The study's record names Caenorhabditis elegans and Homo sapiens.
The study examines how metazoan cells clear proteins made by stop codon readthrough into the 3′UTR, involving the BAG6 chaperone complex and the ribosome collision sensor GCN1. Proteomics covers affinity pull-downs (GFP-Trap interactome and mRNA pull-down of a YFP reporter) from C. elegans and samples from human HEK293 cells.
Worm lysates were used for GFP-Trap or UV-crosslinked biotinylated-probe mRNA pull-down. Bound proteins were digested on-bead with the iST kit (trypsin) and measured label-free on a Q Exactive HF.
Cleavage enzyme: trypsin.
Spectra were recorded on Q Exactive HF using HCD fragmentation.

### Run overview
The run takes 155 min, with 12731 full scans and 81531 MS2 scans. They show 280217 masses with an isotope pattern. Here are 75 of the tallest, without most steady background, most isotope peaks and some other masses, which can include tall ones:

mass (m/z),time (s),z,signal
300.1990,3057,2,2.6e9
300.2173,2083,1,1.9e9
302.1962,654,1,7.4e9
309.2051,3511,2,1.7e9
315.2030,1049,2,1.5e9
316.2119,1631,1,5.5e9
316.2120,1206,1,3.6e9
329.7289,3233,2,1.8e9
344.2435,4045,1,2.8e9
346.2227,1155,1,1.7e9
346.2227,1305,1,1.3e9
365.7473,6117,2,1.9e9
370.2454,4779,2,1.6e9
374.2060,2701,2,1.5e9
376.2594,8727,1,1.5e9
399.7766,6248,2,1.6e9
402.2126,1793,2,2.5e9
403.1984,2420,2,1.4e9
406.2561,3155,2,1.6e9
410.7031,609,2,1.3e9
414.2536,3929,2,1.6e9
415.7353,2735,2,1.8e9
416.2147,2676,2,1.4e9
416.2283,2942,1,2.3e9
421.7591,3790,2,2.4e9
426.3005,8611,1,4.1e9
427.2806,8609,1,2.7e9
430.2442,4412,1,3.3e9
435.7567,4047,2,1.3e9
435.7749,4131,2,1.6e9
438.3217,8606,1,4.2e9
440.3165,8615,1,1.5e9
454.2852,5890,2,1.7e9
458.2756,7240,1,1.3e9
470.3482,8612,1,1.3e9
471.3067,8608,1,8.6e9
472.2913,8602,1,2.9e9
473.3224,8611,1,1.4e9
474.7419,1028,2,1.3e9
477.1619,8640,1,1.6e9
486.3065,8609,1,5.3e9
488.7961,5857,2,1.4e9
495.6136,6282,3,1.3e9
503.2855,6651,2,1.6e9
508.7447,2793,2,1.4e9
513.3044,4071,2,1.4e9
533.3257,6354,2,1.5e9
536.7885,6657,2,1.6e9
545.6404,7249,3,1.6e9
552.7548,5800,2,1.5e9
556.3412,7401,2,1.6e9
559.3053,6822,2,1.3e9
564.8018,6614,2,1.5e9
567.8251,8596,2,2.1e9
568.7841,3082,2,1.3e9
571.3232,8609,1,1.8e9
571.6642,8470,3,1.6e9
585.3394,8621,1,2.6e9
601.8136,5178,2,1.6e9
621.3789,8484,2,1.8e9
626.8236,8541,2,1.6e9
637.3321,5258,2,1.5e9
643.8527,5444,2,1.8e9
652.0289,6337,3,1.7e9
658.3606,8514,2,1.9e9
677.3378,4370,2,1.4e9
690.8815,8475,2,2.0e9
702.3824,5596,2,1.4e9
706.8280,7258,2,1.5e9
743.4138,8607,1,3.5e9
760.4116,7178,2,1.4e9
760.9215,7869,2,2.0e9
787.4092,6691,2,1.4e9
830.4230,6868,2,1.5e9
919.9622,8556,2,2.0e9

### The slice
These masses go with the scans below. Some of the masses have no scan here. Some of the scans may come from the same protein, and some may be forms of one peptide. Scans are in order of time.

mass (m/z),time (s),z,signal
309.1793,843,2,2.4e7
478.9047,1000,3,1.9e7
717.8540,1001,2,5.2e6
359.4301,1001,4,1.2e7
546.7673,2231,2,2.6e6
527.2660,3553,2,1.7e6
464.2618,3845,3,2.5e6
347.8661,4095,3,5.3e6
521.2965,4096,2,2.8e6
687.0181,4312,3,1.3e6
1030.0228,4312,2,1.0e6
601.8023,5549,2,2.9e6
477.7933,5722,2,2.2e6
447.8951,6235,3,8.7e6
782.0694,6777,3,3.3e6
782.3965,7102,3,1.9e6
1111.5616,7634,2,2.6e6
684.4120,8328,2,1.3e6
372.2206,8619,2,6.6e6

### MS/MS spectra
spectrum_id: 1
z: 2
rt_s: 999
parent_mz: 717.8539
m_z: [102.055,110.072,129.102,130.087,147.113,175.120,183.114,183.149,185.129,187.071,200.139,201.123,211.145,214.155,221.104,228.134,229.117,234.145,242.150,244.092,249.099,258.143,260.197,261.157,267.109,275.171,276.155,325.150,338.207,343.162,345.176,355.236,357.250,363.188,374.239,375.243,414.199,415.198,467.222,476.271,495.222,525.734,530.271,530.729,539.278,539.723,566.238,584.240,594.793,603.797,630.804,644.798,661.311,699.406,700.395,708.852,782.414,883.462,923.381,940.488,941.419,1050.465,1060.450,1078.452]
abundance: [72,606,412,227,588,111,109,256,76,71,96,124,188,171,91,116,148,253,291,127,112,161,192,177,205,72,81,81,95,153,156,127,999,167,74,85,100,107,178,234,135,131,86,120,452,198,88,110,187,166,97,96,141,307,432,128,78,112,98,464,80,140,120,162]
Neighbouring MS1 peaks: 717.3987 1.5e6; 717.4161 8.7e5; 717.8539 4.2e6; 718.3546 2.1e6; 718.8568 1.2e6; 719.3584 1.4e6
Rank 1: IDEHGTNSSHPLK
Assignment confidence: secure
From: Putative aminopeptidase W07G4.4 (lap-2, Q27245)
Peaks accounted for: 147.113 [y1] | 260.197 [y2] | 357.250 [y3] | 782.414 [y7] | 883.462 [y8] | 940.488 [y9] | 539.278 [y10^2] | 603.797 [y11^2] | 661.311 [y12^2] | 229.117 [b2] | 495.222 [b4] | 1078.452 [b10] | 539.723 [b10^2] | 644.798 [b12^2] | 129.102 [y1-H2O] | 130.087 [y1-NH3] | 530.271 [y10-H2O^2] | 594.793 [y11-H2O^2] | 923.381 [b9-H2O] | 1060.450 [b10-H2O] | 530.729 [b10-H2O^2] | 201.123 [a2] | 467.222 [a4] | 1050.465 [a10] | 708.852 [precursor-H2O^2] | 183.149 [PL-CO internal] | 211.145 [PL internal] | 249.099 [EH-H2O internal] | 267.109 [EH internal] | 102.055 [imm E] | 110.072 [imm H]

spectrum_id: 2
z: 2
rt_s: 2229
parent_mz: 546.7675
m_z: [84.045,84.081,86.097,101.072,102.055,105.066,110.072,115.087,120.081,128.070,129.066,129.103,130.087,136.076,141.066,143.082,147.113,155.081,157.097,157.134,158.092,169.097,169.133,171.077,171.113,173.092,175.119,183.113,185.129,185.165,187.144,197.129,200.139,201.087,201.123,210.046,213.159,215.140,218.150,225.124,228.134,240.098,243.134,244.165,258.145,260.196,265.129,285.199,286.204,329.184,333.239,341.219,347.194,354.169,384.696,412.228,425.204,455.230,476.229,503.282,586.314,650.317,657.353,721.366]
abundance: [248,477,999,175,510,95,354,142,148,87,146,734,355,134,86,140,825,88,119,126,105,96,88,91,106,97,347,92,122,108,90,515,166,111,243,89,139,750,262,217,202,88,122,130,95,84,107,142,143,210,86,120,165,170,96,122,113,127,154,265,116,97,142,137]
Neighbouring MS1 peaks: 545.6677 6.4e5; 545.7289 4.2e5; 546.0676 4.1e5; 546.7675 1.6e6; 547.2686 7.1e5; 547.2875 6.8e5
Rank 1: ELEAM(ox)GVEAK
Assignment confidence: secure
From: Protein dhs-3 (dhs-3, A5JYX5)
Peaks accounted for: 147.113 [y1] | 218.150 [y2] | 347.194 [y3] | 503.282 [y5] | 650.317 [y6] | 243.134 [b2] | 129.103 [y1-H2O] | 130.087 [y1-NH3] | 200.139 [y2-H2O] | 201.123 [y2-NH3] | 329.184 [y3-H2O] | 657.353 [y7-CH4SO] | 225.124 [b2-H2O] | 354.169 [b3-H2O] | 425.204 [b4-H2O] | 102.055 [a1] | 215.140 [a2] | 157.097 [GV internal] | 173.092 [EA-CO internal] | 201.087 [EA internal] | 84.045 [imm E-H2O] | 84.081 [imm K-NH3] | 86.097 [imm L/I]

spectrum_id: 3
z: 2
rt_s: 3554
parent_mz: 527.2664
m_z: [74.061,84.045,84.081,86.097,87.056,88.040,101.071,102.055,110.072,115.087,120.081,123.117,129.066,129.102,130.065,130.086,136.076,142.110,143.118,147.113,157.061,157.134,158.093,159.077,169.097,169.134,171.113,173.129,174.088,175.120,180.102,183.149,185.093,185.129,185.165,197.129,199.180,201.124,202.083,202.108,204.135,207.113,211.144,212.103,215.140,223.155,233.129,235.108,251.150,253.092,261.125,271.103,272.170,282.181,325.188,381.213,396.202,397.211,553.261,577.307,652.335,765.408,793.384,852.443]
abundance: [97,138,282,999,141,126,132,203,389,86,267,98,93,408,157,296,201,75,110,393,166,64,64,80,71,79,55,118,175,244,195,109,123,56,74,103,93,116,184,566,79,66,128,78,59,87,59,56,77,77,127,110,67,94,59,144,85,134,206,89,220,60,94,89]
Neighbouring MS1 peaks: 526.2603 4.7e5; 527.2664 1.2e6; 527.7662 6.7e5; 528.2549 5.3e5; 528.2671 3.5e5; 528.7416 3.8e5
Rank 1: NSSIVGDSFK
Assignment confidence: secure
From: Protein lin-41 (lin-41, Q9U489)
Peaks accounted for: 147.113 [y1] | 381.213 [y3] | 553.261 [y5] | 652.335 [y6] | 765.408 [y7] | 852.443 [y8] | 202.083 [b2] | 129.102 [y1-H2O] | 130.086 [y1-NH3] | 271.103 [b3-H2O] | 87.056 [a1] | 174.088 [a2] | 261.125 [a3] | 84.081 [imm K-NH3] | 86.097 [imm L/I] | 88.040 [imm D] | 120.081 [imm F]

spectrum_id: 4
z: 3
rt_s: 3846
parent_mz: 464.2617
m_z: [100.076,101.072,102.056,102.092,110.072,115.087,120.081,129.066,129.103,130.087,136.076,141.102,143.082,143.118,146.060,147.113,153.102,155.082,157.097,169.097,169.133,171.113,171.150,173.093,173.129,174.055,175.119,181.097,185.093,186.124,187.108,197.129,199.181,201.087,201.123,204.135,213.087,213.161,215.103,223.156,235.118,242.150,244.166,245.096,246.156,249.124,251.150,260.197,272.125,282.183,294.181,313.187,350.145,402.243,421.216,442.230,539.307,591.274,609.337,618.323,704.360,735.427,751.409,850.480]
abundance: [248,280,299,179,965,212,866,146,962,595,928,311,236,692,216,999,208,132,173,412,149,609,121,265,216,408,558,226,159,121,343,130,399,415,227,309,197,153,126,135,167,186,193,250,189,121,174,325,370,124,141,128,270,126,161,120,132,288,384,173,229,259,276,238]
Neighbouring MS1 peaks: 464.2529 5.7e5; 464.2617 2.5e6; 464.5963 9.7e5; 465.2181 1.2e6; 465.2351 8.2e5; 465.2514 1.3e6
Rank 1: VAEAAVVAAPHDIK
Assignment confidence: secure
From: Acetyl-coenzyme A synthetase (acs-19, Q18496)
Peaks accounted for: 147.113 [y1] | 260.197 [y2] | 609.337 [y5] | 751.409 [y7] | 850.480 [y8] | 171.113 [b2] | 442.230 [b5] | 129.103 [y1-H2O] | 130.087 [y1-NH3] | 153.102 [b2-H2O] | 143.118 [a2] | 242.150 [AAV internal] | 272.125 [AEA internal] | 350.145 [PHD internal] | 102.056 [imm E] | 110.072 [imm H]

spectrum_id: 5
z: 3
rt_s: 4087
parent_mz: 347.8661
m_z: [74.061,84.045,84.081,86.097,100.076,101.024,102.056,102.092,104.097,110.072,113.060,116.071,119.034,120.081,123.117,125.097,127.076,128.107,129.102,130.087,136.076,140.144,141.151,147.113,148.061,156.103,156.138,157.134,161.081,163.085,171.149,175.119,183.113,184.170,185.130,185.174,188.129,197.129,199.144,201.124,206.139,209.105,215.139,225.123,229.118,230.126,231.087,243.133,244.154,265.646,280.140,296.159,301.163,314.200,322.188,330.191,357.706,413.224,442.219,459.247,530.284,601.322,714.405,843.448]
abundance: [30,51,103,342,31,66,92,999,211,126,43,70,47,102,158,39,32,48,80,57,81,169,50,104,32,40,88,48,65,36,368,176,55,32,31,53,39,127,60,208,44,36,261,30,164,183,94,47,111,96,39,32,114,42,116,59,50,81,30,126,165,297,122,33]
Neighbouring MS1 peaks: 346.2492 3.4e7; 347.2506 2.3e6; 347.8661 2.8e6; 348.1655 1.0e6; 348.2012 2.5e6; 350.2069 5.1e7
Rank 1: VVELAAHFR
Assignment confidence: secure
From: Lipid scramblase CLPTM1L (CELE_T13H5.8, Q95QB1)
Peaks accounted for: 175.119 [y1] | 322.188 [y2] | 459.247 [y3] | 230.126 [y3^2] | 530.284 [y4] | 265.646 [y4^2] | 601.322 [y5] | 301.163 [y5^2] | 714.405 [y6] | 357.706 [y6^2] | 843.448 [y7] | 199.144 [b2] | 442.219 [y3-NH3] | 413.224 [y7-H2O^2] | 171.149 [a2] | 280.140 [AAH internal] | 84.045 [imm E-H2O] | 86.097 [imm L/I] | 102.056 [imm E] | 110.072 [imm H] | 120.081 [imm F]

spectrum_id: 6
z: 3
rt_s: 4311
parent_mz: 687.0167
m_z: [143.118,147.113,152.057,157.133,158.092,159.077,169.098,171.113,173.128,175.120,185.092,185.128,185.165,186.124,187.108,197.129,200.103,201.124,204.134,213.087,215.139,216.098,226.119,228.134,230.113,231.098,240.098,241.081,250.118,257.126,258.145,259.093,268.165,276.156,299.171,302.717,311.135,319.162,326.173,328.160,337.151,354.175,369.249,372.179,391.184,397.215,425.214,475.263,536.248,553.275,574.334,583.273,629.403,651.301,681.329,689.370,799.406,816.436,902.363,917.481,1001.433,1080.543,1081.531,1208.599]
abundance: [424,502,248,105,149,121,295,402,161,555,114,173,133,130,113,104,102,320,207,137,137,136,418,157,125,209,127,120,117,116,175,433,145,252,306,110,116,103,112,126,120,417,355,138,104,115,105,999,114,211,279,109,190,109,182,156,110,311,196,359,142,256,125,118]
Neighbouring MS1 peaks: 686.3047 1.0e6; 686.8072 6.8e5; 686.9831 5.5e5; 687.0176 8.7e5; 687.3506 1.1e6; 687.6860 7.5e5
Rank 1: AVQPQQAQQYTQNVGGSVR
Assignment confidence: secure
From: Protein lin-41 (lin-41, Q9U489)
Peaks accounted for: 175.120 [y1] | 475.263 [y5] | 574.334 [y6] | 816.436 [y8] | 917.481 [y9] | 1080.543 [y10] | 1208.599 [y11] | 171.113 [b2] | 299.171 [b3] | 158.092 [y1-NH3] | 799.406 [y8-NH3] | 143.118 [a2] | 328.160 [QQA internal] | 354.175 [QPQ internal] | 425.214 [PQQA internal] | 553.275 [PQQAQ internal] | 681.329 [PQQAQQ internal]

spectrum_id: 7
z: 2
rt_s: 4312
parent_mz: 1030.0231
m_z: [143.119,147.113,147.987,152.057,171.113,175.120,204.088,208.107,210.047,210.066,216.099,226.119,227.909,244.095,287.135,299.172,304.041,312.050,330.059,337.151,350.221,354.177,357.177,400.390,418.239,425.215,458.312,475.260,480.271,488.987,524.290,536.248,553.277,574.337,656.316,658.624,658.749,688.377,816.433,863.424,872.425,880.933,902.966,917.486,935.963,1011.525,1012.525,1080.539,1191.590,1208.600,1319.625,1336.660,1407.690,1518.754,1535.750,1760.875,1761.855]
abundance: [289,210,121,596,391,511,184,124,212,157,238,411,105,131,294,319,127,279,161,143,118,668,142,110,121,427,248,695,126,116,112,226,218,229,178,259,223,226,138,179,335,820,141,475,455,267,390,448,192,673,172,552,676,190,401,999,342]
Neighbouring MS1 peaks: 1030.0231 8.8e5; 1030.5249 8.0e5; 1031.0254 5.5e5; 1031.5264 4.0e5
The same neutral mass as scan 6, at another charge and at about the same time. Recurring here: that scan's b3, y1, y5, y6, y8, y9, y10 and y11.
Rank 1: AVQPQQAQQYTQNVGGSVR
Assignment confidence: secure
From: Protein lin-41 (lin-41, Q9U489)
Peaks accounted for: 175.120 [y1] | 418.239 [y4] | 475.260 [y5] | 574.337 [y6] | 688.377 [y7] | 816.433 [y8] | 917.486 [y9] | 1080.539 [y10] | 1208.600 [y11] | 1336.660 [y12] | 1407.690 [y13] | 1535.750 [y14] | 1760.875 [y16] | 880.933 [y16^2] | 171.113 [b2] | 299.172 [b3] | 524.290 [b5] | 1191.590 [y11-NH3] | 1319.625 [y12-NH3] | 1518.754 [y14-NH3] | 872.425 [y16-NH3^2] | 935.963 [y17-H2O^2] | 143.119 [a2] | 226.119 [QP internal] | 354.177 [QPQ internal] | 425.215 [PQQA internal] | 553.277 [PQQAQ internal]

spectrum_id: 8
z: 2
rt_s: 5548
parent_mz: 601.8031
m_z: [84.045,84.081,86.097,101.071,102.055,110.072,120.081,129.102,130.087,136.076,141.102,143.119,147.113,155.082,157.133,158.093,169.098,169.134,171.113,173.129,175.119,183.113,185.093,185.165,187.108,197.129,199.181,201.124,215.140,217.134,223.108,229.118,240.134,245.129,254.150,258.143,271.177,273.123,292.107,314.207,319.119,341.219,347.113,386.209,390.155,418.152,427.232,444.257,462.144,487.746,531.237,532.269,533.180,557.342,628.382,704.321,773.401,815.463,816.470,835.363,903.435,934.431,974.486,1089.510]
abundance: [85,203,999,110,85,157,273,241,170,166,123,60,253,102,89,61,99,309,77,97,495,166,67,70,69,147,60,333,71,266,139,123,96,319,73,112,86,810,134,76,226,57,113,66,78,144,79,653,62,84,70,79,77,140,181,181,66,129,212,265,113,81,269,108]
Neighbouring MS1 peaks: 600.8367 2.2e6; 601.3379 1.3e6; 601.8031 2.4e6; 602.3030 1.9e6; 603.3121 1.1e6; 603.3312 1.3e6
Rank 1: LGPVMGDLEDR as its M+1 isotope
Assignment confidence: probable
From: MOSC domain-containing protein (CELE_F22B8.7, O45394)
Peaks accounted for: 175.119 [y1] | 532.269 [y4] | 704.321 [y6] | 835.363 [y7] | 934.431 [y8] | 171.113 [b2] | 158.093 [y1-NH3] | 143.119 [a2] | 254.150 [GPV internal] | 84.045 [imm E-H2O] | 86.097 [imm L/I] | 102.055 [imm E]

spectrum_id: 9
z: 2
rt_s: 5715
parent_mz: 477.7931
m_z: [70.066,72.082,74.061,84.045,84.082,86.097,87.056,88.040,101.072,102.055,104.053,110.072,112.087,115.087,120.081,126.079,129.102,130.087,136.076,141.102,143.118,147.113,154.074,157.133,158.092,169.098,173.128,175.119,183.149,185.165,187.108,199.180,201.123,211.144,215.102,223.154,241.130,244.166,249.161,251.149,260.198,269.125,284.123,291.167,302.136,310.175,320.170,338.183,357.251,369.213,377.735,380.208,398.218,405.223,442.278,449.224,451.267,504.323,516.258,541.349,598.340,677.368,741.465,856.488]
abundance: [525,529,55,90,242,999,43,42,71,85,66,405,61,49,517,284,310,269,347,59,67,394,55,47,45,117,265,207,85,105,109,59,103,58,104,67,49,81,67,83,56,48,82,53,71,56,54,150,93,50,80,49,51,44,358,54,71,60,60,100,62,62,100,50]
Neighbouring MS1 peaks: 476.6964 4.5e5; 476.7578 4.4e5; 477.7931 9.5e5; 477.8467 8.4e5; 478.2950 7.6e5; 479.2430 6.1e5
Rank 1: SLHIFPIK
Assignment confidence: secure
From: MOSC domain-containing protein (CELE_F22B8.7, O45394)
Peaks accounted for: 147.113 [y1] | 260.198 [y2] | 357.251 [y3] | 504.323 [y4] | 377.735 [y6^2] | 201.123 [b2] | 338.183 [b3] | 451.267 [b4] | 598.340 [b5] | 129.102 [y1-H2O] | 130.087 [y1-NH3] | 320.170 [b3-H2O] | 173.128 [a2] | 183.149 [PI-CO internal] | 211.144 [PI internal] | 223.154 [LH-CO internal] | 251.149 [LH internal] | 398.218 [HIF internal] | 70.066 [imm P] | 84.082 [imm K-NH3] | 86.097 [imm L/I] | 110.072 [imm H] | 120.081 [imm F]

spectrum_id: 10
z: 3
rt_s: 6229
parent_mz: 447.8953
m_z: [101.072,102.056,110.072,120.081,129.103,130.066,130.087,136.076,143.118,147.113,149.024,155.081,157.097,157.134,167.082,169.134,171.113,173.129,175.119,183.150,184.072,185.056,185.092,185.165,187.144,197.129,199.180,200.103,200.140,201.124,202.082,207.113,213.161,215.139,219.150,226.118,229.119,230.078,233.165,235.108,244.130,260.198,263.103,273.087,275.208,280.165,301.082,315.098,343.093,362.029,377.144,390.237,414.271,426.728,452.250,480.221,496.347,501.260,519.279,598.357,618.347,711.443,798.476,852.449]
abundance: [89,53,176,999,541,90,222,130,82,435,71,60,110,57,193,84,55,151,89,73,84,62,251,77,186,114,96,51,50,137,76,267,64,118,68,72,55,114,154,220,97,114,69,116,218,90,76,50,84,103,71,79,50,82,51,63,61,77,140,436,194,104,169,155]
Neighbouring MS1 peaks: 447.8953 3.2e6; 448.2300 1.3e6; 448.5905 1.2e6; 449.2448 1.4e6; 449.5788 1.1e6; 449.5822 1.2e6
Rank 1: NDFISFVEDKK
Assignment confidence: secure
From: Thioredoxin-related transmembrane protein 1 (dpy-11, G5EC91)
Peaks accounted for: 147.113 [y1] | 275.208 [y2] | 390.237 [y3] | 519.279 [y4] | 618.347 [y5] | 852.449 [y7] | 426.728 [y7^2] | 230.078 [b2] | 377.144 [b3] | 129.103 [y1-H2O] | 130.087 [y1-NH3] | 202.082 [a2] | 102.056 [imm E] | 120.081 [imm F]

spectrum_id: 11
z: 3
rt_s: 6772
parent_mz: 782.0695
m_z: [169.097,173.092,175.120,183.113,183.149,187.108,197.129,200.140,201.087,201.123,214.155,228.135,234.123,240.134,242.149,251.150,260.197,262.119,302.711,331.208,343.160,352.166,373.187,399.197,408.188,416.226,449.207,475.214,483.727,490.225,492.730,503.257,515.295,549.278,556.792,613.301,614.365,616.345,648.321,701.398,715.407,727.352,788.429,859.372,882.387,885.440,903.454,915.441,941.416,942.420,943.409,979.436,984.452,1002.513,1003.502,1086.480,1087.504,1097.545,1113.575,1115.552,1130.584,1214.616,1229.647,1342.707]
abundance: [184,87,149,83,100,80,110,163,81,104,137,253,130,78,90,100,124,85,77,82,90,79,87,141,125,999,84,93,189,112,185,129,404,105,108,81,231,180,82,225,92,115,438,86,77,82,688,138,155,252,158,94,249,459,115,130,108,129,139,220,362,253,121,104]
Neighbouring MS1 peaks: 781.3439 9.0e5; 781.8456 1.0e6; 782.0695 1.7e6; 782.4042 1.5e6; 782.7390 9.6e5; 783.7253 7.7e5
Rank 1: LHSGAFNSTSLVQVDSSVVPSGR
Assignment confidence: secure
From: Putative aminopeptidase W07G4.4 (lap-2, Q27245)
Peaks accounted for: 175.120 [y1] | 416.226 [y4] | 515.295 [y5] | 614.365 [y6] | 701.398 [y7] | 788.429 [y8] | 903.454 [y9] | 1002.513 [y10] | 1130.584 [y11] | 1229.647 [y12] | 251.150 [b2] | 613.301 [b6] | 727.352 [b7] | 915.441 [b9] | 1115.552 [b11] | 1214.616 [b12] | 399.197 [y4-NH3] | 885.440 [y9-H2O] | 556.792 [y11-H2O^2] | 449.207 [b9-H2O^2] | 984.452 [b10-H2O] | 492.730 [b10-H2O^2] | 1097.545 [b11-H2O] | 549.278 [b11-H2O^2] | 169.097 [SV-H2O internal] | 183.113 [SL-H2O internal] | 187.108 [SV internal] | 197.129 [VP internal] | 200.140 [VQ-CO internal] | 201.123 [SL internal] | 228.135 [VQ internal] | 234.123 [FN-CO internal] | 262.119 [FN internal] | 343.160 [QVD internal]

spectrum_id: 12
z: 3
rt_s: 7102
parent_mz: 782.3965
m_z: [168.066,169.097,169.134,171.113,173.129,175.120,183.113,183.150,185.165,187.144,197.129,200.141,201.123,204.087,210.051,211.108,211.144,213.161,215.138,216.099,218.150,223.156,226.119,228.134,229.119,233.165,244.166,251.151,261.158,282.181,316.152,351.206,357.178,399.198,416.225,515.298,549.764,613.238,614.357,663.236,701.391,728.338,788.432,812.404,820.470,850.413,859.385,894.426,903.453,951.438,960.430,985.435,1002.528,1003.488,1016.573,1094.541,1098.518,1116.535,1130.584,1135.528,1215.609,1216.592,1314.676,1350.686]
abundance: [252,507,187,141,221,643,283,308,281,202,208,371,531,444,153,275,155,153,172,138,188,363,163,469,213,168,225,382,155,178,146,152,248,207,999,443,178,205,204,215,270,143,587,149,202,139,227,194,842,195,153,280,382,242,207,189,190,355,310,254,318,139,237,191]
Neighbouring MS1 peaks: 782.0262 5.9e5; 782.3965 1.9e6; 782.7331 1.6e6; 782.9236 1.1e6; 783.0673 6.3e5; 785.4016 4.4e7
Compared with scan 11, this peptide measures about 0.98 Da heavier. Recurring here: that scan's y4, y5, y6, y7, y8, y9, y10 and y11. Moved by the same mass: scan 11's b7 to 728.338, b11 to 1116.535, b12 to 1215.609.
Rank 1: LHSGAFN(deam)STSLVQVDSSVVPSGR
Assignment confidence: probable
From: Putative aminopeptidase W07G4.4 (lap-2, Q27245)
Peaks accounted for: 175.120 [y1] | 416.225 [y4] | 515.298 [y5] | 614.357 [y6] | 701.391 [y7] | 351.206 [y7^2] | 788.432 [y8] | 903.453 [y9] | 1002.528 [y10] | 1130.584 [y11] | 251.151 [b2] | 728.338 [b7] | 1116.535 [b11] | 1215.609 [b12] | 399.198 [y4-NH3] | 985.435 [b10-H2O] | 1098.518 [b11-H2O] | 549.764 [b11-H2O^2] | 223.156 [a2] | 169.134 [VP-CO internal] | 173.129 [SL-CO internal] | 183.113 [SL-H2O internal] | 185.165 [LV-CO internal] | 197.129 [VP internal] | 200.141 [VQ-CO internal] | 201.123 [SL internal] | 213.161 [LV internal] | 216.099 [SGA internal] | 228.134 [VQ internal]

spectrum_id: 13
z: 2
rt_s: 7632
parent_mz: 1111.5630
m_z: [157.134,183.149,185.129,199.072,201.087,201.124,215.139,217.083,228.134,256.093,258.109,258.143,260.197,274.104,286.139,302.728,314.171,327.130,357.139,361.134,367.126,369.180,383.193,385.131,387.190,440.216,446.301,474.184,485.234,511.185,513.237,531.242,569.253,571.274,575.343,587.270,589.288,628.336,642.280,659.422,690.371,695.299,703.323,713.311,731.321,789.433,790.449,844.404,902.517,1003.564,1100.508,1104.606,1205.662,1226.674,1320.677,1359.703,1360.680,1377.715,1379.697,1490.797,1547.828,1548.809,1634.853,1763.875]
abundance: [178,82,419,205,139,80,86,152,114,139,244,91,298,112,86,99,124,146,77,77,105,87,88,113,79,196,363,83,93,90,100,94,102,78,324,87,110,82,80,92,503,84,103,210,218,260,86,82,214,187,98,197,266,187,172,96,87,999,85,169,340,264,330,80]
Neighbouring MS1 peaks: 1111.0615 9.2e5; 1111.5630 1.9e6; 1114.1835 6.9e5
Rank 1: IAEGSESGIGDTTTLVDESVIK as its M+1 isotope
Assignment confidence: secure
From: Acetyl-coenzyme A synthetase (acs-19, Q18496)
Peaks accounted for: 260.197 [y2] | 446.301 [y4] | 575.343 [y5] | 690.371 [y6] | 789.433 [y7] | 902.517 [y8] | 1003.564 [y9] | 1104.606 [y10] | 1205.662 [y11] | 1320.677 [y12] | 1377.715 [y13] | 1490.797 [y14] | 1547.828 [y15] | 1634.853 [y16] | 1763.875 [y17] | 185.129 [b2] | 314.171 [b3] | 587.270 [b6] | 731.321 [b8] | 844.404 [b9] | 1359.703 [y13-H2O] | 1360.680 [y13-NH3] | 440.216 [b5-H2O] | 569.253 [b6-H2O] | 713.311 [b8-H2O] | 157.134 [a2] | 703.323 [a8] | 199.072 [SE-H2O internal] | 201.087 [AE internal] | 215.139 [TL internal] | 217.083 [SE internal] | 228.134 [GIG internal] | 256.093 [EGS-H2O internal] | 258.109 [AEG internal] | 258.143 [SGI internal] | 274.104 [EGS internal] | 286.139 [IGD internal] | 361.134 [GSES internal] | 387.190 [ESGI internal]

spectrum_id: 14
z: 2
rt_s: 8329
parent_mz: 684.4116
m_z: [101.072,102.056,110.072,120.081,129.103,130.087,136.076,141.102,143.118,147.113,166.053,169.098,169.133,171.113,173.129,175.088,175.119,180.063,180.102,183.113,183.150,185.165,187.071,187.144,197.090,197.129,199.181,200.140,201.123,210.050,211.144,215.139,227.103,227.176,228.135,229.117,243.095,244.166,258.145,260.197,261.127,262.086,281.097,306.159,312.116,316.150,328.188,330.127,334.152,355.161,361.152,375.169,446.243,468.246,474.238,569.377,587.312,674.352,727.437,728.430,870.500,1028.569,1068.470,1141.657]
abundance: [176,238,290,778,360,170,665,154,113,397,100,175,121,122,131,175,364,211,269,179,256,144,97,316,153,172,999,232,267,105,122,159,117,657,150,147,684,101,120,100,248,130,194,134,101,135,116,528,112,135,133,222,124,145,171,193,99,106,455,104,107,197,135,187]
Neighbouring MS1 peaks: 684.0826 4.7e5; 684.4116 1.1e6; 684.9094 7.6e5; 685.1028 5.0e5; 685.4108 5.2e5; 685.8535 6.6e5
Rank 1: IIISDVPAGELLK
Assignment confidence: favoured
From: Pseudocleavage protein nop-1 (nop-1, Q09314), if the peptide is right
Peaks accounted for: 147.113 [y1] | 260.197 [y2] | 727.437 [y7] | 1028.569 [y10] | 1141.657 [y11] | 227.176 [b2] | 129.103 [y1-H2O] | 130.087 [y1-NH3] | 199.181 [a2] | 316.150 [ISD internal] | 355.161 [PAGE internal] | 468.246 [PAGEL internal] | 102.056 [imm E]

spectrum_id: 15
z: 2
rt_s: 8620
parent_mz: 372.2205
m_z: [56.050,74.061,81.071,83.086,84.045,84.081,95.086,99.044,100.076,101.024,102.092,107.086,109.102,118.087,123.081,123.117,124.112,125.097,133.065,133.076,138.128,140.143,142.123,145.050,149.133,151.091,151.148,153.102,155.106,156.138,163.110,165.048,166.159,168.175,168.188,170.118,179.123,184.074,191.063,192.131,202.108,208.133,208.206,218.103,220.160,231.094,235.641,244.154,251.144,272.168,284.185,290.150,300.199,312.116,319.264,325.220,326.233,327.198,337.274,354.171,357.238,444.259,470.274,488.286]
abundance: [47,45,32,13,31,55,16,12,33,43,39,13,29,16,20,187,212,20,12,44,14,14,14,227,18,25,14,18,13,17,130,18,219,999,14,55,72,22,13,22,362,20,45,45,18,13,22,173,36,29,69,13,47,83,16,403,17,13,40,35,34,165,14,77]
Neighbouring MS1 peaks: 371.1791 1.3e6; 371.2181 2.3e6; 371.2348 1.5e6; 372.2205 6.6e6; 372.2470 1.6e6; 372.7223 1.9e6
Rank 1: no reliable match

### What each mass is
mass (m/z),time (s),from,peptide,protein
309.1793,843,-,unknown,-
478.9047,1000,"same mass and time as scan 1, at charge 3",IDEHGTNSSHPLK,lap-2
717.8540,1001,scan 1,IDEHGTNSSHPLK,lap-2
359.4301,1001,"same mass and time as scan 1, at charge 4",IDEHGTNSSHPLK,lap-2
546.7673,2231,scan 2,ELEAM(ox)GVEAK,dhs-3
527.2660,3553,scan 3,NSSIVGDSFK,lin-41
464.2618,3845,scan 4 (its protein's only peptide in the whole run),VAEAAVVAAPHDIK,acs-19 (rests on one peptide)
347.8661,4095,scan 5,VVELAAHFR,Lipid scramblase CLPTM1L (Q95QB1)
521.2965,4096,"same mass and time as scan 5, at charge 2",VVELAAHFR,Lipid scramblase CLPTM1L (Q95QB1)
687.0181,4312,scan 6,AVQPQQAQQYTQNVGGSVR,lin-41
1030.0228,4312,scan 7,AVQPQQAQQYTQNVGGSVR,lin-41
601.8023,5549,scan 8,LGPVMGDLEDR as its M+1 isotope,MOSC domain-containing protein (O45394)
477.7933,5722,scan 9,SLHIFPIK,MOSC domain-containing protein (O45394)
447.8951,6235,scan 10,NDFISFVEDKK,dpy-11
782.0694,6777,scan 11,LHSGAFNSTSLVQVDSSVVPSGR,lap-2
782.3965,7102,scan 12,LHSGAFN(deam)STSLVQVDSSVVPSGR,lap-2
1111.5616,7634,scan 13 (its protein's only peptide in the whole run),IAEGSESGIGDTTTLVDESVIK as its M+1 isotope,acs-19 (rests on one peptide)
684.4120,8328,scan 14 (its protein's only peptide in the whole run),IIISDVPAGELLK (uncertain),"nop-1, if the peptide is right (rests on one peptide)"
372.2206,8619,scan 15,unknown,-

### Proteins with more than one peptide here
- Scans 1, 11 and 12: 2 peptides of Putative aminopeptidase W07G4.4 (lap-2, Q27245). These scans cover residues 56-78 and 476-488 of its 522 residues.
- Scans 3, 6 and 7: 2 peptides of Protein lin-41 (lin-41, Q9U489). These scans cover residues 423-441 and 697-706 of its 1147 residues.
- Scans 4 and 13: 2 peptides of Acetyl-coenzyme A synthetase (acs-19, Q18496). These scans cover residues 573-586 and 649-670 of its 680 residues.
- Scans 8 and 9: 2 peptides of MOSC domain-containing protein (CELE_F22B8.7, O45394). These scans cover residues 47-54 and 69-79 of its 339 residues.